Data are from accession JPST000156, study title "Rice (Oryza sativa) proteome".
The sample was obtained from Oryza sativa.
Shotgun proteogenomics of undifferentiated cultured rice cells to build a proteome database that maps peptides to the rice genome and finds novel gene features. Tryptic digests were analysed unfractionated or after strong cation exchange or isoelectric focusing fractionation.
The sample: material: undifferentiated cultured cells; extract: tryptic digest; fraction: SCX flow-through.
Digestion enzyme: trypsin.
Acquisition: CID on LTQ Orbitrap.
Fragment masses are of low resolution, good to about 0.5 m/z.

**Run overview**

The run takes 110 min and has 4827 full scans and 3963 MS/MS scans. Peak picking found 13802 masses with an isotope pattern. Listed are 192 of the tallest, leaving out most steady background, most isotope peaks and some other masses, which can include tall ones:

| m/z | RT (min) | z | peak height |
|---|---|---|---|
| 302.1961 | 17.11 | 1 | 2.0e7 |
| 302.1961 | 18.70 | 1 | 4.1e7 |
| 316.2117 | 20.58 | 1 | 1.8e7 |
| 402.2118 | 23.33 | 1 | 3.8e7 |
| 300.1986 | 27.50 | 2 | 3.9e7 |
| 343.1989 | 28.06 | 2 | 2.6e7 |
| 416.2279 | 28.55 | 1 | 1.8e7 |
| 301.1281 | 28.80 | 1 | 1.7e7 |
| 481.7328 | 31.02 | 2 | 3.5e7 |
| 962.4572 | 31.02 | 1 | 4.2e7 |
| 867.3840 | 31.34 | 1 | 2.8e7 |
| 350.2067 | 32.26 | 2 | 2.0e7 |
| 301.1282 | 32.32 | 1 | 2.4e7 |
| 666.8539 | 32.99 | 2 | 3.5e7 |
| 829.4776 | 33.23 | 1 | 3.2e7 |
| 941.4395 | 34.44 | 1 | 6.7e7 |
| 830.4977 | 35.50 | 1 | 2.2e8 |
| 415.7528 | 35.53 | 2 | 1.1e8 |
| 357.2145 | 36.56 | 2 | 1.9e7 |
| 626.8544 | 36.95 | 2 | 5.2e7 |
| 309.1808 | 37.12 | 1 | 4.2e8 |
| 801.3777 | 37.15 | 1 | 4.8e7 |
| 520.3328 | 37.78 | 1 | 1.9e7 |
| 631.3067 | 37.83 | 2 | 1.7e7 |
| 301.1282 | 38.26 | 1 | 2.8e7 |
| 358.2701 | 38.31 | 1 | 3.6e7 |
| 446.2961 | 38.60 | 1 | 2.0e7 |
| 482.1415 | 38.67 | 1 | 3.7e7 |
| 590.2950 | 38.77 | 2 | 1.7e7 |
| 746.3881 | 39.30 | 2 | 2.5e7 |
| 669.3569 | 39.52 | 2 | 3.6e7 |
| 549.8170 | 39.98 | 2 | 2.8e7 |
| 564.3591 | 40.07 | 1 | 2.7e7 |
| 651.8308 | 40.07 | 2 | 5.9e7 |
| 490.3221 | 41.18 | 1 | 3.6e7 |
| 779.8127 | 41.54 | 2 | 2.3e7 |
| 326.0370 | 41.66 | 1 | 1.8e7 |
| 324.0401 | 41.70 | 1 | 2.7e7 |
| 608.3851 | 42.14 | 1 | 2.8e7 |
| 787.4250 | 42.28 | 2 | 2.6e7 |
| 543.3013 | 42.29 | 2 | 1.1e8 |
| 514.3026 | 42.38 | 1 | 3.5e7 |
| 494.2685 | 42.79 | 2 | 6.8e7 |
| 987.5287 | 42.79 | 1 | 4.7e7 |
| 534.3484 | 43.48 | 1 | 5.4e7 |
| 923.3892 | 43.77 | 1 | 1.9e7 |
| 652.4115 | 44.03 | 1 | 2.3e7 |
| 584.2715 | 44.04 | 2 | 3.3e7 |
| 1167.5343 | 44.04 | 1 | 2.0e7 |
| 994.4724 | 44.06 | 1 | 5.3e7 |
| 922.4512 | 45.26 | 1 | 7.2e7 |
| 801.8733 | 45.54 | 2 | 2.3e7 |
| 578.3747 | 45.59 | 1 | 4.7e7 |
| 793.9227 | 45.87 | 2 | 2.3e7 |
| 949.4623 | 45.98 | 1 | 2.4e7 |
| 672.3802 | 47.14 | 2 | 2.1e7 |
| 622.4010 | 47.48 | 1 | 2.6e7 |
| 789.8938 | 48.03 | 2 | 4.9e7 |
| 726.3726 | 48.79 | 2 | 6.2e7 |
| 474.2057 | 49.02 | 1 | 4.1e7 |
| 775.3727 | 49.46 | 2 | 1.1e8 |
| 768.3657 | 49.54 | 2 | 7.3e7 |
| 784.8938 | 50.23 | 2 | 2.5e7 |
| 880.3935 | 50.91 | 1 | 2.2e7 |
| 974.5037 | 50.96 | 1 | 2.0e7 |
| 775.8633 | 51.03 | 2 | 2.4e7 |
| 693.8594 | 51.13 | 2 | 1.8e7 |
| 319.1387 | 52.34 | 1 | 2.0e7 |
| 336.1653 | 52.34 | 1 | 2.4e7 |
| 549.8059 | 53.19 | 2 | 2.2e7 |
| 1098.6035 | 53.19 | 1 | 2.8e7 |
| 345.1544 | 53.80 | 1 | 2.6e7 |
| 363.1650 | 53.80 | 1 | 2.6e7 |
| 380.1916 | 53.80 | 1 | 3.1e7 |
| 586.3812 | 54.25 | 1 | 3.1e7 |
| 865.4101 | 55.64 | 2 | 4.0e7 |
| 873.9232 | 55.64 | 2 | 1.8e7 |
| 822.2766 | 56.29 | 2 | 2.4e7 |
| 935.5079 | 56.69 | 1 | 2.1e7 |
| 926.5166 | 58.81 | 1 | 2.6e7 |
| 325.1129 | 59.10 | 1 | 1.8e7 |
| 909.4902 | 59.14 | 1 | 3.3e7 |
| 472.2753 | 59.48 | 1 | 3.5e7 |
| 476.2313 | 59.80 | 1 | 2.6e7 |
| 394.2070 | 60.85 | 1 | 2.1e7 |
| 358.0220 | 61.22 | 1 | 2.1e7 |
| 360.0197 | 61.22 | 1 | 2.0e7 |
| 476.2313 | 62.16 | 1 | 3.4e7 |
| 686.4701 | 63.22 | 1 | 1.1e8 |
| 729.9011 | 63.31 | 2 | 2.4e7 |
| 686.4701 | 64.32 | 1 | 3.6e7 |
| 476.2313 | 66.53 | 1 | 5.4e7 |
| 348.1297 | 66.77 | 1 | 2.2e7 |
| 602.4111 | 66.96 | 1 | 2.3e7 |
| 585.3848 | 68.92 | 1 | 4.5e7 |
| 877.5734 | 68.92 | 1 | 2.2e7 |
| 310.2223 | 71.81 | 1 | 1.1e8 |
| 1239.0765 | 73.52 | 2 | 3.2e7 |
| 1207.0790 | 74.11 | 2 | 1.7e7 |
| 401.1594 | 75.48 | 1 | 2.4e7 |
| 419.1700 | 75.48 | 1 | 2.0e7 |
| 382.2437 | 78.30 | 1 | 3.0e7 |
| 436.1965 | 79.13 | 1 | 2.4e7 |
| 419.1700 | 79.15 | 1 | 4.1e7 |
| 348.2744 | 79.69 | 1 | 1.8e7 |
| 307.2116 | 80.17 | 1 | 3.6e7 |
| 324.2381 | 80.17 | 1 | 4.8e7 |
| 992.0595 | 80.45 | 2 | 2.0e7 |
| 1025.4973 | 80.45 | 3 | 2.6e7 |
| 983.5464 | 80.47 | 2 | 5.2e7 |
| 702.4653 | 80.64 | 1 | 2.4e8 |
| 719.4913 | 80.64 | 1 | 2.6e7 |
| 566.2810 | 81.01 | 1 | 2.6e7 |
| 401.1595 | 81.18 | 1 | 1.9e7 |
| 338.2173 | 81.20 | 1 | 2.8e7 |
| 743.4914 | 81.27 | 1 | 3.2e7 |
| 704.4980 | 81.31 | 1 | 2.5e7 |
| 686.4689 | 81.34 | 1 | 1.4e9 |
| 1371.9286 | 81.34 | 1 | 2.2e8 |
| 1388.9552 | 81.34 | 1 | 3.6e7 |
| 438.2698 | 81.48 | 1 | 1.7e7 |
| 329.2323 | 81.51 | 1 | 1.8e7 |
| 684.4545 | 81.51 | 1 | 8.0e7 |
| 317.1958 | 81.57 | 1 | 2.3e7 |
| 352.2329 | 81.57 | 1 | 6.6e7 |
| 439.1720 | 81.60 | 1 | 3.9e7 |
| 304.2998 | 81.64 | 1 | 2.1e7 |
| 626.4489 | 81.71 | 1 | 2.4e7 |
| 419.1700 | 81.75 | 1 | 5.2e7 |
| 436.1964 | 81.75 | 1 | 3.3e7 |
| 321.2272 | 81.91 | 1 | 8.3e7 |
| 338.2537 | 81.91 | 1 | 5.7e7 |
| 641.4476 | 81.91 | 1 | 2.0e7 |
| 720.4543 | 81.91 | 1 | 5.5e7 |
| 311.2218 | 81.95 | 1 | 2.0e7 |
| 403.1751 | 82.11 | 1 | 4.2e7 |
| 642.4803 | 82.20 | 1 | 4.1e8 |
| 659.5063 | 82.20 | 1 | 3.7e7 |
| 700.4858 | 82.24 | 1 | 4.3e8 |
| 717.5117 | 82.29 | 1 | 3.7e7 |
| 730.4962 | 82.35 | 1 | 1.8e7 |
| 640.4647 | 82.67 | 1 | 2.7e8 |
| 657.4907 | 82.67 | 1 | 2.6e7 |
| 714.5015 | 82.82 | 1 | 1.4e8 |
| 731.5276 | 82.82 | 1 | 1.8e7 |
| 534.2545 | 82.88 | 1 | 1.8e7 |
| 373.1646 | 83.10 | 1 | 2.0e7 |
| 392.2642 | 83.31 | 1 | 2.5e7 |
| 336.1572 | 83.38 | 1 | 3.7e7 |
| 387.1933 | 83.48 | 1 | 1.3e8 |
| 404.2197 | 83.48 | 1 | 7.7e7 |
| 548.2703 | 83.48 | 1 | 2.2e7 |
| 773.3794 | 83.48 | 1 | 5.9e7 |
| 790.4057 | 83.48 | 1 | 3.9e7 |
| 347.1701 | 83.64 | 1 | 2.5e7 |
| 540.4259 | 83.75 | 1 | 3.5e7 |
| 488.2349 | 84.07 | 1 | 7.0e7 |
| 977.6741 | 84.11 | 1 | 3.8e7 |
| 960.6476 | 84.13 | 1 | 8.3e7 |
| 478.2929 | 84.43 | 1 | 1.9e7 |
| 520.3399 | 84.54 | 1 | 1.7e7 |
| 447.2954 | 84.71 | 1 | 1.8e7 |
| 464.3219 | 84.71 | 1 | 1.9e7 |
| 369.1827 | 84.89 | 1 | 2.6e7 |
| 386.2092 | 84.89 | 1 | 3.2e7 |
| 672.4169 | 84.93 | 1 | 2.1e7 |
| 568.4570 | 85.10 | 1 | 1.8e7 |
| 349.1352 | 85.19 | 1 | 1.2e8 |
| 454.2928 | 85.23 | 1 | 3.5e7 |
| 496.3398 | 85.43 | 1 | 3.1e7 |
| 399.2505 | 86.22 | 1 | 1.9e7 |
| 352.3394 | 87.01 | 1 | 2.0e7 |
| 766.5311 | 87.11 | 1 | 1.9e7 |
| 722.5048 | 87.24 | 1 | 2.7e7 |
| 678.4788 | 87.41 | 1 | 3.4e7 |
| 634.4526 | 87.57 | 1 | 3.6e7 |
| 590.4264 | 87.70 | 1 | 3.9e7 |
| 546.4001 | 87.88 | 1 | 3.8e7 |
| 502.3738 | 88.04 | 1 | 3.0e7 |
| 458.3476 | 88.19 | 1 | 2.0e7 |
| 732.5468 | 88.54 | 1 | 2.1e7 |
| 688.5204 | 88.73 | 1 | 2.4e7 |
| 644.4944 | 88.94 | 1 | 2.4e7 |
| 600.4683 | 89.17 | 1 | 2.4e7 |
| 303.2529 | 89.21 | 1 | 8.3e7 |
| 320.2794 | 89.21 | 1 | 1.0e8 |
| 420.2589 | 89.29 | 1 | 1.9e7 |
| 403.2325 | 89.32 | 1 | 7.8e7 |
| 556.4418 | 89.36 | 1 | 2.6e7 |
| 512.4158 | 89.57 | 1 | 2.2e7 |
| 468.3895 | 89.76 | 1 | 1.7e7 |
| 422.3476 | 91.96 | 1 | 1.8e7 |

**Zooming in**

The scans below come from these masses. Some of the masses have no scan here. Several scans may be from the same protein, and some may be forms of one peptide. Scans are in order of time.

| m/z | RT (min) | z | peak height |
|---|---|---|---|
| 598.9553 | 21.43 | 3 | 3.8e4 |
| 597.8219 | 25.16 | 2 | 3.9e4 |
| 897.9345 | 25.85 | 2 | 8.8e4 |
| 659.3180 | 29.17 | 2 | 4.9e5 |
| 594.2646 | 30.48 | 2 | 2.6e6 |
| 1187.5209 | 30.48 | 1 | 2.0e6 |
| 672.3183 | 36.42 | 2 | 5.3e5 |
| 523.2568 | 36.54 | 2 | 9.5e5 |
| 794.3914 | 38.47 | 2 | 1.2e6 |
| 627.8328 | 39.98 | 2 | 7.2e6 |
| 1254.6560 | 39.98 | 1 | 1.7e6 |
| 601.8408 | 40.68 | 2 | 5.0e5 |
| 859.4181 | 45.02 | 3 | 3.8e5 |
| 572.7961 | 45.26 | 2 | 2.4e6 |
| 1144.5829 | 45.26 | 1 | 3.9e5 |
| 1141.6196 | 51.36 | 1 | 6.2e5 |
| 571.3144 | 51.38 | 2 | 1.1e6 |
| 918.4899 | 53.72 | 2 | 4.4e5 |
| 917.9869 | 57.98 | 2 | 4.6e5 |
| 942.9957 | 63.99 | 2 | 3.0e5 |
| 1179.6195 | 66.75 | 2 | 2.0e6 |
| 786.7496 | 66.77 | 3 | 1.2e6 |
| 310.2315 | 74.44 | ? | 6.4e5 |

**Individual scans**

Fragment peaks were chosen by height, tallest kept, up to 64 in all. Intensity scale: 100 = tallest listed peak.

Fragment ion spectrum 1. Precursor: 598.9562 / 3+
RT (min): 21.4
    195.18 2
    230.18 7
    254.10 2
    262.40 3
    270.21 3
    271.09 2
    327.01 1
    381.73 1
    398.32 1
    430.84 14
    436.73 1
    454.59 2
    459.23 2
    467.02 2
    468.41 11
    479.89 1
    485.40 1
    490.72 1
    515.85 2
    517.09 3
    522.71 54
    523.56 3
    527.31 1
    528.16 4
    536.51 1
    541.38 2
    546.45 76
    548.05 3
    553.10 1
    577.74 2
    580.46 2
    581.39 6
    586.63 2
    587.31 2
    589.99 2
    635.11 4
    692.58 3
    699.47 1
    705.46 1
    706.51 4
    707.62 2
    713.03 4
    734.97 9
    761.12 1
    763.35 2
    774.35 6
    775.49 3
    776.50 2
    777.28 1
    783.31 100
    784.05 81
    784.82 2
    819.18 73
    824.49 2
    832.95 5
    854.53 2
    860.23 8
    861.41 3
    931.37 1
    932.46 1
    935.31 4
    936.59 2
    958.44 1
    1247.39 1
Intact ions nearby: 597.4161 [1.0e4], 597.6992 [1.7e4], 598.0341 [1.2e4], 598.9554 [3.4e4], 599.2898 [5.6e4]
Annotated peaks:
mz,ion
230.18,b3
430.84,y8(2+)
468.41,b10(2+)
522.71,y15(3+)
546.45,y16(3+)
734.97,y14(2+)
774.35,y15-18(2+)
783.31,y15(2+)
819.18,y16(2+)
854.53,y17(2+)
860.23,y8
861.41,y8 iso1
935.31,b10
Top candidate: SAAPAETHVAPSEDSTPK
Estimated probability: 99%
Competing matches: n/a

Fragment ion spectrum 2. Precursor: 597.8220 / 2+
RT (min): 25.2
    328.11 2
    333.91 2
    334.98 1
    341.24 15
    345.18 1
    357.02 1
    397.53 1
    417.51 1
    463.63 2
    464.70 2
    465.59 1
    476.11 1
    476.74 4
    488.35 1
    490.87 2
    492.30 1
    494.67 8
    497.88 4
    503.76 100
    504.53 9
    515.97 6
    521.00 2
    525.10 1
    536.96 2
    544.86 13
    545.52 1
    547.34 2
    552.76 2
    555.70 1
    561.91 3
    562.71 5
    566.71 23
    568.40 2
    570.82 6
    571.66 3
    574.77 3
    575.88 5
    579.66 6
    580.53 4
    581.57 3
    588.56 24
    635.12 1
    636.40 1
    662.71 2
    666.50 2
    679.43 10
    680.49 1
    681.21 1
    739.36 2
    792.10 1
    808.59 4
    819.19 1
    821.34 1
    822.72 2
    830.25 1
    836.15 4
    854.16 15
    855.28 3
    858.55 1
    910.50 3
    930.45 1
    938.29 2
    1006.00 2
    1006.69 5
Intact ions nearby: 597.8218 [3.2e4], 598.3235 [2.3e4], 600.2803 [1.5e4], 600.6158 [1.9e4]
Annotated peaks:
mz,ion
341.24,y3
503.76,y9(2+)
588.56,prec-18(2+)
679.43,y6
680.49,y6 iso1
808.59,y7
854.16,b8
855.28,b8 iso1
1006.69,y9
Top candidate: TSPTEPQLPPK
Estimated probability: 95%
Competing matches: n/a

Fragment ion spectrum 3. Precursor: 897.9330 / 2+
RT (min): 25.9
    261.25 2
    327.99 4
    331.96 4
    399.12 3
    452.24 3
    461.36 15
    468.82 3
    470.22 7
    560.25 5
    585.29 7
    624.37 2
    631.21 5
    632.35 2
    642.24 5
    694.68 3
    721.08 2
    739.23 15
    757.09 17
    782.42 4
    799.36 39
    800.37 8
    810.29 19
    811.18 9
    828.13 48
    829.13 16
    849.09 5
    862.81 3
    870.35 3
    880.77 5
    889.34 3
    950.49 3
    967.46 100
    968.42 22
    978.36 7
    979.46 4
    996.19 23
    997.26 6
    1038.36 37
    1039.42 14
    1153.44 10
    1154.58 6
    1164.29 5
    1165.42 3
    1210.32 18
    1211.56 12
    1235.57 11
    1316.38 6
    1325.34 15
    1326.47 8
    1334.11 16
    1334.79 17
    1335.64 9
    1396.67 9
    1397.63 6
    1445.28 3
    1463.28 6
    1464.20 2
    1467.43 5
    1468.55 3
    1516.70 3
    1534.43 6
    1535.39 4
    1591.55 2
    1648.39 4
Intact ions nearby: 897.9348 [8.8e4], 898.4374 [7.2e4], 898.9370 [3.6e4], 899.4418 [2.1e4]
Annotated peaks:
mz,ion
261.25,y2
327.99,b5
331.96,y3
399.12,b6
452.24,b7-18
461.36,y4
470.22,b7
560.25,y5
585.29,b8
624.37,b9-18
631.21,y6
632.35,y6 iso1
642.24,b9
739.23,b10-18
757.09,b10
782.42,y8-17
799.36,y8
800.37,y8 iso1
810.29,b11-18
811.18,b11-18 iso1
828.13,b11
829.13,b11 iso1
870.35,y9
950.49,y10-17
967.46,y10
968.42,y10 iso1
978.36,b13-18
979.46,b13-18 iso1
996.19,b13
997.26,b13 iso1
1038.36,y11
1039.42,y11 iso1
1153.44,y12
1154.58,y12 iso1
1164.29,b15
1165.42,b15 iso1
1210.32,y13
1235.57,b16
1316.38,b17-18
1325.34,y14
1326.47,y14 iso1
1334.79,b17
1335.64,b17 iso1
1396.67,y15
1397.63,y15 iso1
1516.70,b19-18
1534.43,b19
1535.39,b19 iso1
1591.55,y18-18
Top candidate: GGAAAAADGDAPAPAAVEANK
Estimated probability: 99%
Competing matches: n/a

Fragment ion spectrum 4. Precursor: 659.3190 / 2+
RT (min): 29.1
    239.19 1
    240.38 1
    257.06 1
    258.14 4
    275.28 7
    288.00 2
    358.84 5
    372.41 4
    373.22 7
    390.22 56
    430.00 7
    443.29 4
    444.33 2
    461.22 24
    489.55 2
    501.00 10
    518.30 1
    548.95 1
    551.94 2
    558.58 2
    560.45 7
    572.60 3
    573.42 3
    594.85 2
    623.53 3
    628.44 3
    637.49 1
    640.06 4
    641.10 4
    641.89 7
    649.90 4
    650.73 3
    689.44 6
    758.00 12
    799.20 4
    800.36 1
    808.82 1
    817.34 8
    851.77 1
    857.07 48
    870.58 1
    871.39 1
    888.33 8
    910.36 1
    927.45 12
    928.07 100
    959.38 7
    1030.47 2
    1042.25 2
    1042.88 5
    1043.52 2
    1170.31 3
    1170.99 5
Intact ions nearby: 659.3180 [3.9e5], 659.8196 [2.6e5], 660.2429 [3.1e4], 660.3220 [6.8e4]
Annotated peaks:
mz,ion
258.14,y2-17
275.28,y2
288.00,b3
373.22,y3-17
390.22,y3
430.00,b5
461.22,y4
501.00,b6
560.45,y5
689.44,y6
758.00,b8
799.20,y7-18
817.34,y7
857.07,b9
888.33,y8
928.07,b10
959.38,y9
1030.47,y10
Top candidate: [+42.0106]-SSAAAAQEVADQK
Estimated probability: 99%
Competing matches: n/a

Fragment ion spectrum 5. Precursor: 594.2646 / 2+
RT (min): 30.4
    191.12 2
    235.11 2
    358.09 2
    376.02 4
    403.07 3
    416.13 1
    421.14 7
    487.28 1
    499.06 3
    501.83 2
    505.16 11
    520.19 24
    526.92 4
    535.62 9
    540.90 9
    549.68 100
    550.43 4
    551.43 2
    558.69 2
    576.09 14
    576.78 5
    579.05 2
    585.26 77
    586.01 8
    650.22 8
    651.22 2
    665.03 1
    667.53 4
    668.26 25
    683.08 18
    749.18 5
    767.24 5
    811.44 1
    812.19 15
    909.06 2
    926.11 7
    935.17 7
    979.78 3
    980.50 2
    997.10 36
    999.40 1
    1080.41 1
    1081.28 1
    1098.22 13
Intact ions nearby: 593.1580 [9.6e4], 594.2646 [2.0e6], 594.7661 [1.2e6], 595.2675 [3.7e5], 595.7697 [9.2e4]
Annotated peaks:
mz,ion
191.12,y2
235.11,b2
358.09,y4-18
376.02,y4
403.07,b4-18
421.14,b4
505.16,y5
520.19,b5
585.26,prec-18(2+)
650.22,y6-18
668.26,y6
683.08,b6
749.18,y7-18
767.24,y7
812.19,b7
926.11,b8
935.17,y9-18
997.10,b9
1098.22,b10
Top candidate: YAGEVYENATA
Estimated probability: 99%
Competing matches: n/a

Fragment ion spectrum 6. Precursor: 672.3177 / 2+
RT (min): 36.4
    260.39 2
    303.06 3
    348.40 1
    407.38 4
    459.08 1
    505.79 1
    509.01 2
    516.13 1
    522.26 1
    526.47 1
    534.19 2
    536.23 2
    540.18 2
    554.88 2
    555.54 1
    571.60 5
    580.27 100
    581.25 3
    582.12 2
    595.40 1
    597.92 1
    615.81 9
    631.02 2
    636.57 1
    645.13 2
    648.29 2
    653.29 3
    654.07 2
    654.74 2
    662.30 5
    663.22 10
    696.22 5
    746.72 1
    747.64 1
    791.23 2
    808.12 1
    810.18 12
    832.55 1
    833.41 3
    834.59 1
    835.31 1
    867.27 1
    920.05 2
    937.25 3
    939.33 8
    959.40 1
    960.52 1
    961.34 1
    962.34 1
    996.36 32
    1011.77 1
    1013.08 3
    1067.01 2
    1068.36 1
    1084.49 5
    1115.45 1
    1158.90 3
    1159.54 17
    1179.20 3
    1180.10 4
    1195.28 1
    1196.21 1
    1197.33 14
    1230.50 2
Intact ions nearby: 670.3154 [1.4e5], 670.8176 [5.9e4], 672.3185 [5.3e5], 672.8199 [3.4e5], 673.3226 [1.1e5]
Annotated peaks:
mz,ion
407.38,y3
534.19,b5
580.27,y9(2+)
615.81,y10(2+)
663.22,prec-18(2+)
696.22,y5
791.23,b7-17
810.18,y6
937.25,b8
939.33,y7
996.36,y8
1084.49,b9
1159.54,y9
1197.33,b10
Top candidate: LAYGENC[+57.0215]EFIK
Estimated probability: 99%
Competing matches: n/a

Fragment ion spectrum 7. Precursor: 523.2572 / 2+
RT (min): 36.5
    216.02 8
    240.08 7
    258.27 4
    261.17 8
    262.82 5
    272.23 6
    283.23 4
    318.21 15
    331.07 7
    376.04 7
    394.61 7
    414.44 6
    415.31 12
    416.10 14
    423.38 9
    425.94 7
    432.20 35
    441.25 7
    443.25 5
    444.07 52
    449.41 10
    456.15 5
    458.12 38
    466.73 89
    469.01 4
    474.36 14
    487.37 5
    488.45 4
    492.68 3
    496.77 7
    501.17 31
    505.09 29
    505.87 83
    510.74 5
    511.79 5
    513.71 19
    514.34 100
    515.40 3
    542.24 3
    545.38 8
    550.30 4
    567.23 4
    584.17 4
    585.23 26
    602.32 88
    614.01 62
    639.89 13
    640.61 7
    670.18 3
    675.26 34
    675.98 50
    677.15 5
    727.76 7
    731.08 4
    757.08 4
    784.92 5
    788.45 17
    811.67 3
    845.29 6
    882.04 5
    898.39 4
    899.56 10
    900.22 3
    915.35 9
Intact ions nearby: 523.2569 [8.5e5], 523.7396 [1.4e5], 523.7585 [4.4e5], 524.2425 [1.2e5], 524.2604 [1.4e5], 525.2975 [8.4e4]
Annotated peaks:
mz,ion
240.08,b3-18
261.17,y2
318.21,y3
416.10,a4
423.38,y8(2+)
432.20,y4
444.07,b4
466.73,y9(2+)
501.17,b5
514.34,prec-18(2+)
545.38,y5
585.23,y6-17
602.32,y6
788.45,y7
915.35,y9-17
Top candidate: [+42.0106]-ASGWGINGNK
Estimated probability: 99%
Competing matches: n/a

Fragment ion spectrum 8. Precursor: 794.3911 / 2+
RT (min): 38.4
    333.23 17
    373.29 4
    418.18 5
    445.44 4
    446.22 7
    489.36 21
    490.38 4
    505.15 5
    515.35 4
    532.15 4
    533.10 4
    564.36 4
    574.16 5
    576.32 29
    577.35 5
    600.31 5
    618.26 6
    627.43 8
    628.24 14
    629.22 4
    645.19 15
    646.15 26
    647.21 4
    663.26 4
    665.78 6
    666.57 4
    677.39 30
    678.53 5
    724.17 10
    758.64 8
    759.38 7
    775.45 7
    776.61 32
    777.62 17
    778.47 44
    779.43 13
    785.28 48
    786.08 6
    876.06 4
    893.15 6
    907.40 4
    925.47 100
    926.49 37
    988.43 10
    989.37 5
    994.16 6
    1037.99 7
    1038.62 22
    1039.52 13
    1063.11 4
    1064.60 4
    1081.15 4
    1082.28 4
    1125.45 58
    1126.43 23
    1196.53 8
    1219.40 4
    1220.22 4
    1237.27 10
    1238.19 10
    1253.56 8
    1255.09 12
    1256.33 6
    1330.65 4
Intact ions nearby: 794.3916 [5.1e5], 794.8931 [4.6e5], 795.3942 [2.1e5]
Annotated peaks:
mz,ion
333.23,y3
446.22,b5-17
489.36,y5
490.38,y5 iso1
532.15,b6-18
576.32,y6
577.35,y6 iso1
627.43,y13(2+)
645.19,b7-18
663.26,b7
677.39,y7
678.53,y7 iso1
778.47,y8
779.43,y8 iso1
785.28,prec-18(2+)
907.40,y9-18
925.47,y9
926.49,y9 iso1
1038.62,y10
1039.52,y10 iso1
1125.45,y11
1126.43,y11 iso1
Top candidate: YGNGASIFTTSGVSAR
Estimated probability: 99%
Competing matches: n/a

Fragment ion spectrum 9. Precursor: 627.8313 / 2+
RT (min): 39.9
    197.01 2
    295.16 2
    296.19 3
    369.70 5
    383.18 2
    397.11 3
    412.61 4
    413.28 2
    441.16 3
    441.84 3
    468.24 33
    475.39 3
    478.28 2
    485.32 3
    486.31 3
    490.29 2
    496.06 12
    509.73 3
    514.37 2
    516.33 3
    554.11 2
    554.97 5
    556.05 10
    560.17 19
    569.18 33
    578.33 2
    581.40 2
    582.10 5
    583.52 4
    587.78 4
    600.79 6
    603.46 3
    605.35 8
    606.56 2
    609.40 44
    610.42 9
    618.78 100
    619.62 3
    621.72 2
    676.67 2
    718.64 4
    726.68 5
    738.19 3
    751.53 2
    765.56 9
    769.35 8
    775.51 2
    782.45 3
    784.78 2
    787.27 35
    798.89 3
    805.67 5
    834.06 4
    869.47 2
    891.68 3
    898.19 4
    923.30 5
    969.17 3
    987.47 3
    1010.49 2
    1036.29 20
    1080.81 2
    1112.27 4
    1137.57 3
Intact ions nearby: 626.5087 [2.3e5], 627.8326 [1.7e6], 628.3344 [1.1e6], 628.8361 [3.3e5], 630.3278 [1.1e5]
Annotated peaks:
mz,ion
468.24,b5
490.29,y5
618.78,prec-18(2+)
765.56,b8
769.35,y8-18
787.27,y8
923.30,b10
987.47,y10
1036.29,b11
1137.57,b12
Top candidate: APVAEPAEGTLTV
Estimated probability: 85%
Competing matches: something unlisted (15%)

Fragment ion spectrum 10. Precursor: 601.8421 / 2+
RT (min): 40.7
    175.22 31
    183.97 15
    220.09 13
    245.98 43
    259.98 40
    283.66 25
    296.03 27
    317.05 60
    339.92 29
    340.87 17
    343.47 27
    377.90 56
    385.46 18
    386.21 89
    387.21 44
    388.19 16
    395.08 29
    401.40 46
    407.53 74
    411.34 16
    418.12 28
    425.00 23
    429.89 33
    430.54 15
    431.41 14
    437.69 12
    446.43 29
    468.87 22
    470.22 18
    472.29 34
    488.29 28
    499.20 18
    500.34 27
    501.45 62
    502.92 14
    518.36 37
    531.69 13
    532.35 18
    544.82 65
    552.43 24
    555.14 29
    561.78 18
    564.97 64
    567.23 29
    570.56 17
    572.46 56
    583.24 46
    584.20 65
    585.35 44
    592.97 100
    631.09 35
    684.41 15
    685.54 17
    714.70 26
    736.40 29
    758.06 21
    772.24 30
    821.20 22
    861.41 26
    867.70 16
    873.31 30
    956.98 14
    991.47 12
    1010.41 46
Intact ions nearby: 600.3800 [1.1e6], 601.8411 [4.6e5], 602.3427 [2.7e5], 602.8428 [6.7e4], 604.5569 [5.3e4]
Annotated peaks:
mz,ion
175.22,y1
245.98,y2
317.05,y3
429.89,y4
501.45,y5 or y10(2+)
555.14,y6-17
572.46,y6
592.97,prec-18(2+)
631.09,b6
685.54,y7
772.24,y8
873.31,y9
1010.41,b11-18
Top candidate: LSETSLAALAAR
Estimated probability: 99%
Competing matches: n/a

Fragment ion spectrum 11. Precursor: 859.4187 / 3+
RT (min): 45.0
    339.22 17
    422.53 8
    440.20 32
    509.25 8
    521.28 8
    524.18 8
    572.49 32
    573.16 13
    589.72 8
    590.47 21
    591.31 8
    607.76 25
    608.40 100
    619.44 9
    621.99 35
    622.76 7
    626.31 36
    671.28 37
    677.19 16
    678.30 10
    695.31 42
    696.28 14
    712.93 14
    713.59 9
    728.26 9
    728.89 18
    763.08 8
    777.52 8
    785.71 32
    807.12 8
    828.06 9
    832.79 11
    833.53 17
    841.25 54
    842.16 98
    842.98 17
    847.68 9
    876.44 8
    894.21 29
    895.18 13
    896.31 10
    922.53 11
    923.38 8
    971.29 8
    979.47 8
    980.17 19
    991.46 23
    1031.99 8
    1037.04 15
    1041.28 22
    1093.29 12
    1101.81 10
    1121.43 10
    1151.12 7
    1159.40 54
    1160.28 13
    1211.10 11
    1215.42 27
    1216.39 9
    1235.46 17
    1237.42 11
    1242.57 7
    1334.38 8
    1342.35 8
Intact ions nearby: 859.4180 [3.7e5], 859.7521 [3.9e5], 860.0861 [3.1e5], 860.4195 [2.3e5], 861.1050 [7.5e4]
Annotated peaks:
mz,ion
524.18,b15(3+)
572.49,b11(2+)
619.44,y5
621.99,b12(2+)
671.28,b13(2+)
728.26,b14(2+)
785.71,b15(2+)
842.16,b16(2+)
876.44,y7-18
894.21,y7 or y15(2+)
979.47,b18(2+)
1037.04,b19(2+)
1101.81,b20(2+)
1121.43,y9
1159.40,b21(2+)
1235.46,y10
1242.57,b12
Top candidate: GVLNIVHGTHDVVNNIC[+57.0215]DDEDIK
Estimated probability: 99%
Competing matches: n/a

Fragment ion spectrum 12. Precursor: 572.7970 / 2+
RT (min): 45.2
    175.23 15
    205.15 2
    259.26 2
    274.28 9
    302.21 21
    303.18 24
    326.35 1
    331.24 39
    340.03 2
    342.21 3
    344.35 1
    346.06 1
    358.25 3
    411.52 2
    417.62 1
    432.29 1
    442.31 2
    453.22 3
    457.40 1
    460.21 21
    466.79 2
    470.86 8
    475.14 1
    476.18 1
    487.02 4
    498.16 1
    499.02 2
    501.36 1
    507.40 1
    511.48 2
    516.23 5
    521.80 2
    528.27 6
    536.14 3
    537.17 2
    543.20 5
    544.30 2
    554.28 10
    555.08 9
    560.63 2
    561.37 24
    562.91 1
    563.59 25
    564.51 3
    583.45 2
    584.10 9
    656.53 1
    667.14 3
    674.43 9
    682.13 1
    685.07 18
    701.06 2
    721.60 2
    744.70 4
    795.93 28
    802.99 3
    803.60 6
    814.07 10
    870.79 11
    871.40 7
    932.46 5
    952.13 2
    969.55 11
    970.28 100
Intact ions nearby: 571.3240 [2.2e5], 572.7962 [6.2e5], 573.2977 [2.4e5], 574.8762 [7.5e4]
Annotated peaks:
mz,ion
175.23,y1
274.28,y2
331.24,y3
342.21,b3
442.31,y4-18
453.22,b4-18
460.21,y4
466.79,y8(2+)
516.23,y9(2+)
543.20,y5-18
561.37,y5
563.59,prec-18(2+)
584.10,b5
674.43,y6
803.60,y7
871.40,b8
932.46,y8
970.28,b9
Top candidate: [+42.0106]-AVEEITEGVR
Estimated probability: 99%
Competing matches: n/a

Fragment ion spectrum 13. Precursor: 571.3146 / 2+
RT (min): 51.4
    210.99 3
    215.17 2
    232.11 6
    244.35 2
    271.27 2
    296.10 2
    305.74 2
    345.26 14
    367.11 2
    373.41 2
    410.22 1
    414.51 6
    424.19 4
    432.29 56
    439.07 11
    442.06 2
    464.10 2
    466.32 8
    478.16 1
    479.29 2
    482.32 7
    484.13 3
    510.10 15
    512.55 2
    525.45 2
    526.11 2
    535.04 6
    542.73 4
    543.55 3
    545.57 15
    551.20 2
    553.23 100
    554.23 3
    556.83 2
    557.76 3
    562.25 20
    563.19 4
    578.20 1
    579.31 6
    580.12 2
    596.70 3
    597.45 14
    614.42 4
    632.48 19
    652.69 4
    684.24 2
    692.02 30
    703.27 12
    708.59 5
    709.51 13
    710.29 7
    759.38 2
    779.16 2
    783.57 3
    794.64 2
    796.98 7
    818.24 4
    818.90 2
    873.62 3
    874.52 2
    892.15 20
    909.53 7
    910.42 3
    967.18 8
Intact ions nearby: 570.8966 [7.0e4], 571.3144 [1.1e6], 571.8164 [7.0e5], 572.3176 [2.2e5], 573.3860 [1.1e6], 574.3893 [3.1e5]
Annotated peaks:
mz,ion
210.99,b2
232.11,y2
345.26,y3
432.29,y4
439.07,b4
466.32,y9(2+)
510.10,b5
562.25,prec-18(2+)
579.31,b6-18
597.45,b6
614.42,y6-18
632.48,y6
703.27,y7
818.24,y8
967.18,b10
Top candidate: [-17.0265]-QVLDASLSLGR
Estimated probability: 99%
Competing matches: n/a

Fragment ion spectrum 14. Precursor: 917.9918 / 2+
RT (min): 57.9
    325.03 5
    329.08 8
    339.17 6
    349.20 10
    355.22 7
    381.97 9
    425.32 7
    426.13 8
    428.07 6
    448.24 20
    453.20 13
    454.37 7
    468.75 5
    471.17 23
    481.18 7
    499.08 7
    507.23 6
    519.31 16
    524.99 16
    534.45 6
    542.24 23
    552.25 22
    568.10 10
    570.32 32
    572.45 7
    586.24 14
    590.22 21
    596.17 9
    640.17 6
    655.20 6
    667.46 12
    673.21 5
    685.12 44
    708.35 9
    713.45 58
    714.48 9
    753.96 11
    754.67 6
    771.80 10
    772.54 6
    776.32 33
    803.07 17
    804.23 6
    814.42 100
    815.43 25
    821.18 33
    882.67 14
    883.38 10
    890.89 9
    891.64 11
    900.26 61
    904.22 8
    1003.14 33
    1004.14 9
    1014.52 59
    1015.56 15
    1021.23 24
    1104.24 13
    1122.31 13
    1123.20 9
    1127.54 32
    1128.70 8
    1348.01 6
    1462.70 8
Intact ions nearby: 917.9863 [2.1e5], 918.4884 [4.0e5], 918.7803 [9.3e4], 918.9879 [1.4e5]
Annotated peaks:
mz,ion
355.22,b3-18
428.07,y4-18
448.24,y9-18(2+)
708.35,b6
713.45,y7
714.48,y7 iso1
772.54,y15-18(2+)
803.07,b7-18
804.23,b7-18 iso1
814.42,y8
815.43,y8 iso1
821.18,b7
904.22,b8-18
1014.52,y10
1015.56,y10 iso1
1021.23,b9
1122.31,b10
1123.20,b10 iso1
1127.54,y11
1128.70,y11 iso1
1462.70,y14
Top candidate: C[+57.0215]LVDGYITVTPLGALSR
Estimated probability: 90%
Competing matches: n/a

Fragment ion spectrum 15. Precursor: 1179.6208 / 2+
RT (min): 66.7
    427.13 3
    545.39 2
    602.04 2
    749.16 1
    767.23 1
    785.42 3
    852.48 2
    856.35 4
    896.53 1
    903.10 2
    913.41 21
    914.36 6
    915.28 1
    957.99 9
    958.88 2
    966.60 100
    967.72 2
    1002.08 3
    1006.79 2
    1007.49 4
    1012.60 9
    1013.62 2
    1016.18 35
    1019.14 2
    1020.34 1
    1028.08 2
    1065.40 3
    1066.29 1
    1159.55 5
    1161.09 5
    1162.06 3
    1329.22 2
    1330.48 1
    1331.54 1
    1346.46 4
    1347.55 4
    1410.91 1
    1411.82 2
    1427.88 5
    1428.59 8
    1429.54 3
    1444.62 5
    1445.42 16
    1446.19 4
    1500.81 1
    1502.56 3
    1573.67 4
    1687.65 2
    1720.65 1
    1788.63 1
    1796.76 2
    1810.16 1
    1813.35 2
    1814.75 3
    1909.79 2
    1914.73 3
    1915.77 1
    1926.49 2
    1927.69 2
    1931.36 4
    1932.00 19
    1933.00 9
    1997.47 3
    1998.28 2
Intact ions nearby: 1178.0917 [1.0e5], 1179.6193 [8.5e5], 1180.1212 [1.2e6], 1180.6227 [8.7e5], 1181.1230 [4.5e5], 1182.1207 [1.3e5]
Annotated peaks:
mz,ion
427.13,b4
785.42,b7
856.35,y8
913.41,y9
914.36,b8
915.28,b8 iso1
966.60,y18(2+)
1012.60,y10
1013.62,y10 iso1
1016.18,y19(2+)
1065.40,y20(2+)
1159.55,y11
1346.46,b12
1428.59,b13-17
1429.54,b13-17 iso1
1444.62,y14
1445.42,b13
1502.56,b14
1573.67,y15
1796.76,b17-17
1932.00,y18
1933.00,y18 iso1
Top candidate: DIVVPNFENGNFVGPTLLADVK
Estimated probability: 99%
Competing matches: n/a

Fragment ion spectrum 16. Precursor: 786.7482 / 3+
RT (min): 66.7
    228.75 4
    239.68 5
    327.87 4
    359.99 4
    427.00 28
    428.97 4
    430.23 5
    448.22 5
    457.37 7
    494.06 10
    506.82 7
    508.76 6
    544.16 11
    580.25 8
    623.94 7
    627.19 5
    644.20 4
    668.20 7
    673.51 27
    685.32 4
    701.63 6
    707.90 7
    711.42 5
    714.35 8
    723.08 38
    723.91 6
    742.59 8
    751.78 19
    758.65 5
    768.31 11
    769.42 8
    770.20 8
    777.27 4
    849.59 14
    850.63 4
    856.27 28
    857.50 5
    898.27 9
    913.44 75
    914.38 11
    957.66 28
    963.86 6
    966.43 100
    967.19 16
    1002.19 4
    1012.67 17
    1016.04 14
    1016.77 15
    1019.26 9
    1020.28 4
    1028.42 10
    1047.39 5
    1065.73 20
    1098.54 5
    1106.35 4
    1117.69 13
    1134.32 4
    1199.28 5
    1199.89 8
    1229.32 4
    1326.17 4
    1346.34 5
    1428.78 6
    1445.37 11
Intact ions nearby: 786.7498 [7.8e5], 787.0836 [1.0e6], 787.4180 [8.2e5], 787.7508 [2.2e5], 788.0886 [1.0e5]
Same neutral mass as scan 15, at another charge and at about the same time. Recurring here: scan 15's b4, b13, y8, y9, y10, y18(2+), y19(2+) and y20(2+).
Annotated peaks:
mz,ion
427.00,b4
428.97,y8(2+)
457.37,y9(2+)
506.82,y10(2+)
580.25,y11(2+)
673.51,b12(2+)
723.08,y14(2+)
751.78,b14(2+)
768.31,b7-17
856.27,y8
898.27,b17-18(2+)
913.44,y9
957.66,y18-18(2+)
963.86,b18(2+)
966.43,y18(2+)
1012.67,y10
1016.04,y19(2+)
1028.42,b9
1065.73,y20(2+)
1445.37,b13
Top candidate: DIVVPNFENGNFVGPTLLADVK
Estimated probability: 90%
Competing matches: n/a

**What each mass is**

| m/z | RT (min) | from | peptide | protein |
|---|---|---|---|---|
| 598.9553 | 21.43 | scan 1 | SAAPAETHVAPSEDSTPK | dihydrolipoyllysine-residue succinyltransferase (A3ATC6) |
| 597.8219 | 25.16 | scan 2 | TSPTEPQLPPK | dihydrolipoyllysine-residue succinyltransferase (A3ATC6) |
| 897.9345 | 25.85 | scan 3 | GGAAAAADGDAPAPAAVEANK | SKP20 |
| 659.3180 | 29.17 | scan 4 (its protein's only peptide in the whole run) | [+42.0106]-SSAAAAQEVADQK | 5-formyltetrahydrofolate cyclo-ligase (Q0D564) (rests on one peptide) |
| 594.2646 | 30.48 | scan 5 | YAGEVYENATA | SODA |
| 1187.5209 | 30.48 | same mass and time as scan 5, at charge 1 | YAGEVYENATA | SODA |
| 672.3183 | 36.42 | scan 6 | LAYGENC[+57.0215]EFIK | Aspartate aminotransferase (Q0DBN4) |
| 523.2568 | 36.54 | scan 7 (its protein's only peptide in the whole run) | [+42.0106]-ASGWGINGNK | NADH dehydrogenase [ubiquinone] iron-sulfur protein 5 (A3BVP0) (rests on one peptide) |
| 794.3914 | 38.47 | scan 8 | YGNGASIFTTSGVSAR | methylmalonate-semialdehyde dehydrogenase (CoA acylating) (Q6Z4E4) |
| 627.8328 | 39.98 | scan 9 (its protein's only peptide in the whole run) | APVAEPAEGTLTV | 60 kDa chaperonin alpha subunit (Q2QU06) (rests on one peptide) |
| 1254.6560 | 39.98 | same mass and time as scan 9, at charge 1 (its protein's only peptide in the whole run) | APVAEPAEGTLTV | 60 kDa chaperonin alpha subunit (Q2QU06) (rests on one peptide) |
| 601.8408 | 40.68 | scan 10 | LSETSLAALAAR | Uncharacterized protein (A2YWE5) |
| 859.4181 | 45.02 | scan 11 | GVLNIVHGTHDVVNNIC[+57.0215]DDEDIK | methylmalonate-semialdehyde dehydrogenase (CoA acylating) (Q6Z4E4) |
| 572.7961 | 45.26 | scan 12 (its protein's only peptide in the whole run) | [+42.0106]-AVEEITEGVR | Os01g0173100 protein (A0A0P0UZA5) (rests on one peptide) |
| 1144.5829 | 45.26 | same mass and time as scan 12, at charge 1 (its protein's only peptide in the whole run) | [+42.0106]-AVEEITEGVR | Os01g0173100 protein (A0A0P0UZA5) (rests on one peptide) |
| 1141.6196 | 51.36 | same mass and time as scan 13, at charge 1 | [-17.0265]-QVLDASLSLGR | Uncharacterized protein (A2YWE5) |
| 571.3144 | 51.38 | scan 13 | [-17.0265]-QVLDASLSLGR | Uncharacterized protein (A2YWE5) |
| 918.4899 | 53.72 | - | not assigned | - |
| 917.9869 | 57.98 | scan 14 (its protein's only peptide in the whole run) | C[+57.0215]LVDGYITVTPLGALSR | Os07g0204500 protein (Q0D7W5) (rests on one peptide) |
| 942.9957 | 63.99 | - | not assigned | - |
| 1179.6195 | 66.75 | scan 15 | DIVVPNFENGNFVGPTLLADVK | methylmalonate-semialdehyde dehydrogenase (CoA acylating) (Q6Z4E4) |
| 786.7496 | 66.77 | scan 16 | DIVVPNFENGNFVGPTLLADVK | methylmalonate-semialdehyde dehydrogenase (CoA acylating) (Q6Z4E4) |
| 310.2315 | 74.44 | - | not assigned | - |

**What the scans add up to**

- Scans 1 and 2: 2 peptides of dihydrolipoyllysine-residue succinyltransferase (Os04g0394200, A3ATC6). These scans cover residues 150-167 and 198-208 of its 440 residues.
- Scans 8, 11, 15 and 16: 3 peptides of methylmalonate-semialdehyde dehydrogenase (CoA acylating) (Os07g0188800, Q6Z4E4). These scans cover residues 234-256, 388-409 and 444-459 of its 534 residues.
- Scans 10 and 13: 2 peptides of Uncharacterized protein (OsI_29657, A2YWE5). These scans cover residues 122-132 and 134-145 of its 331 residues.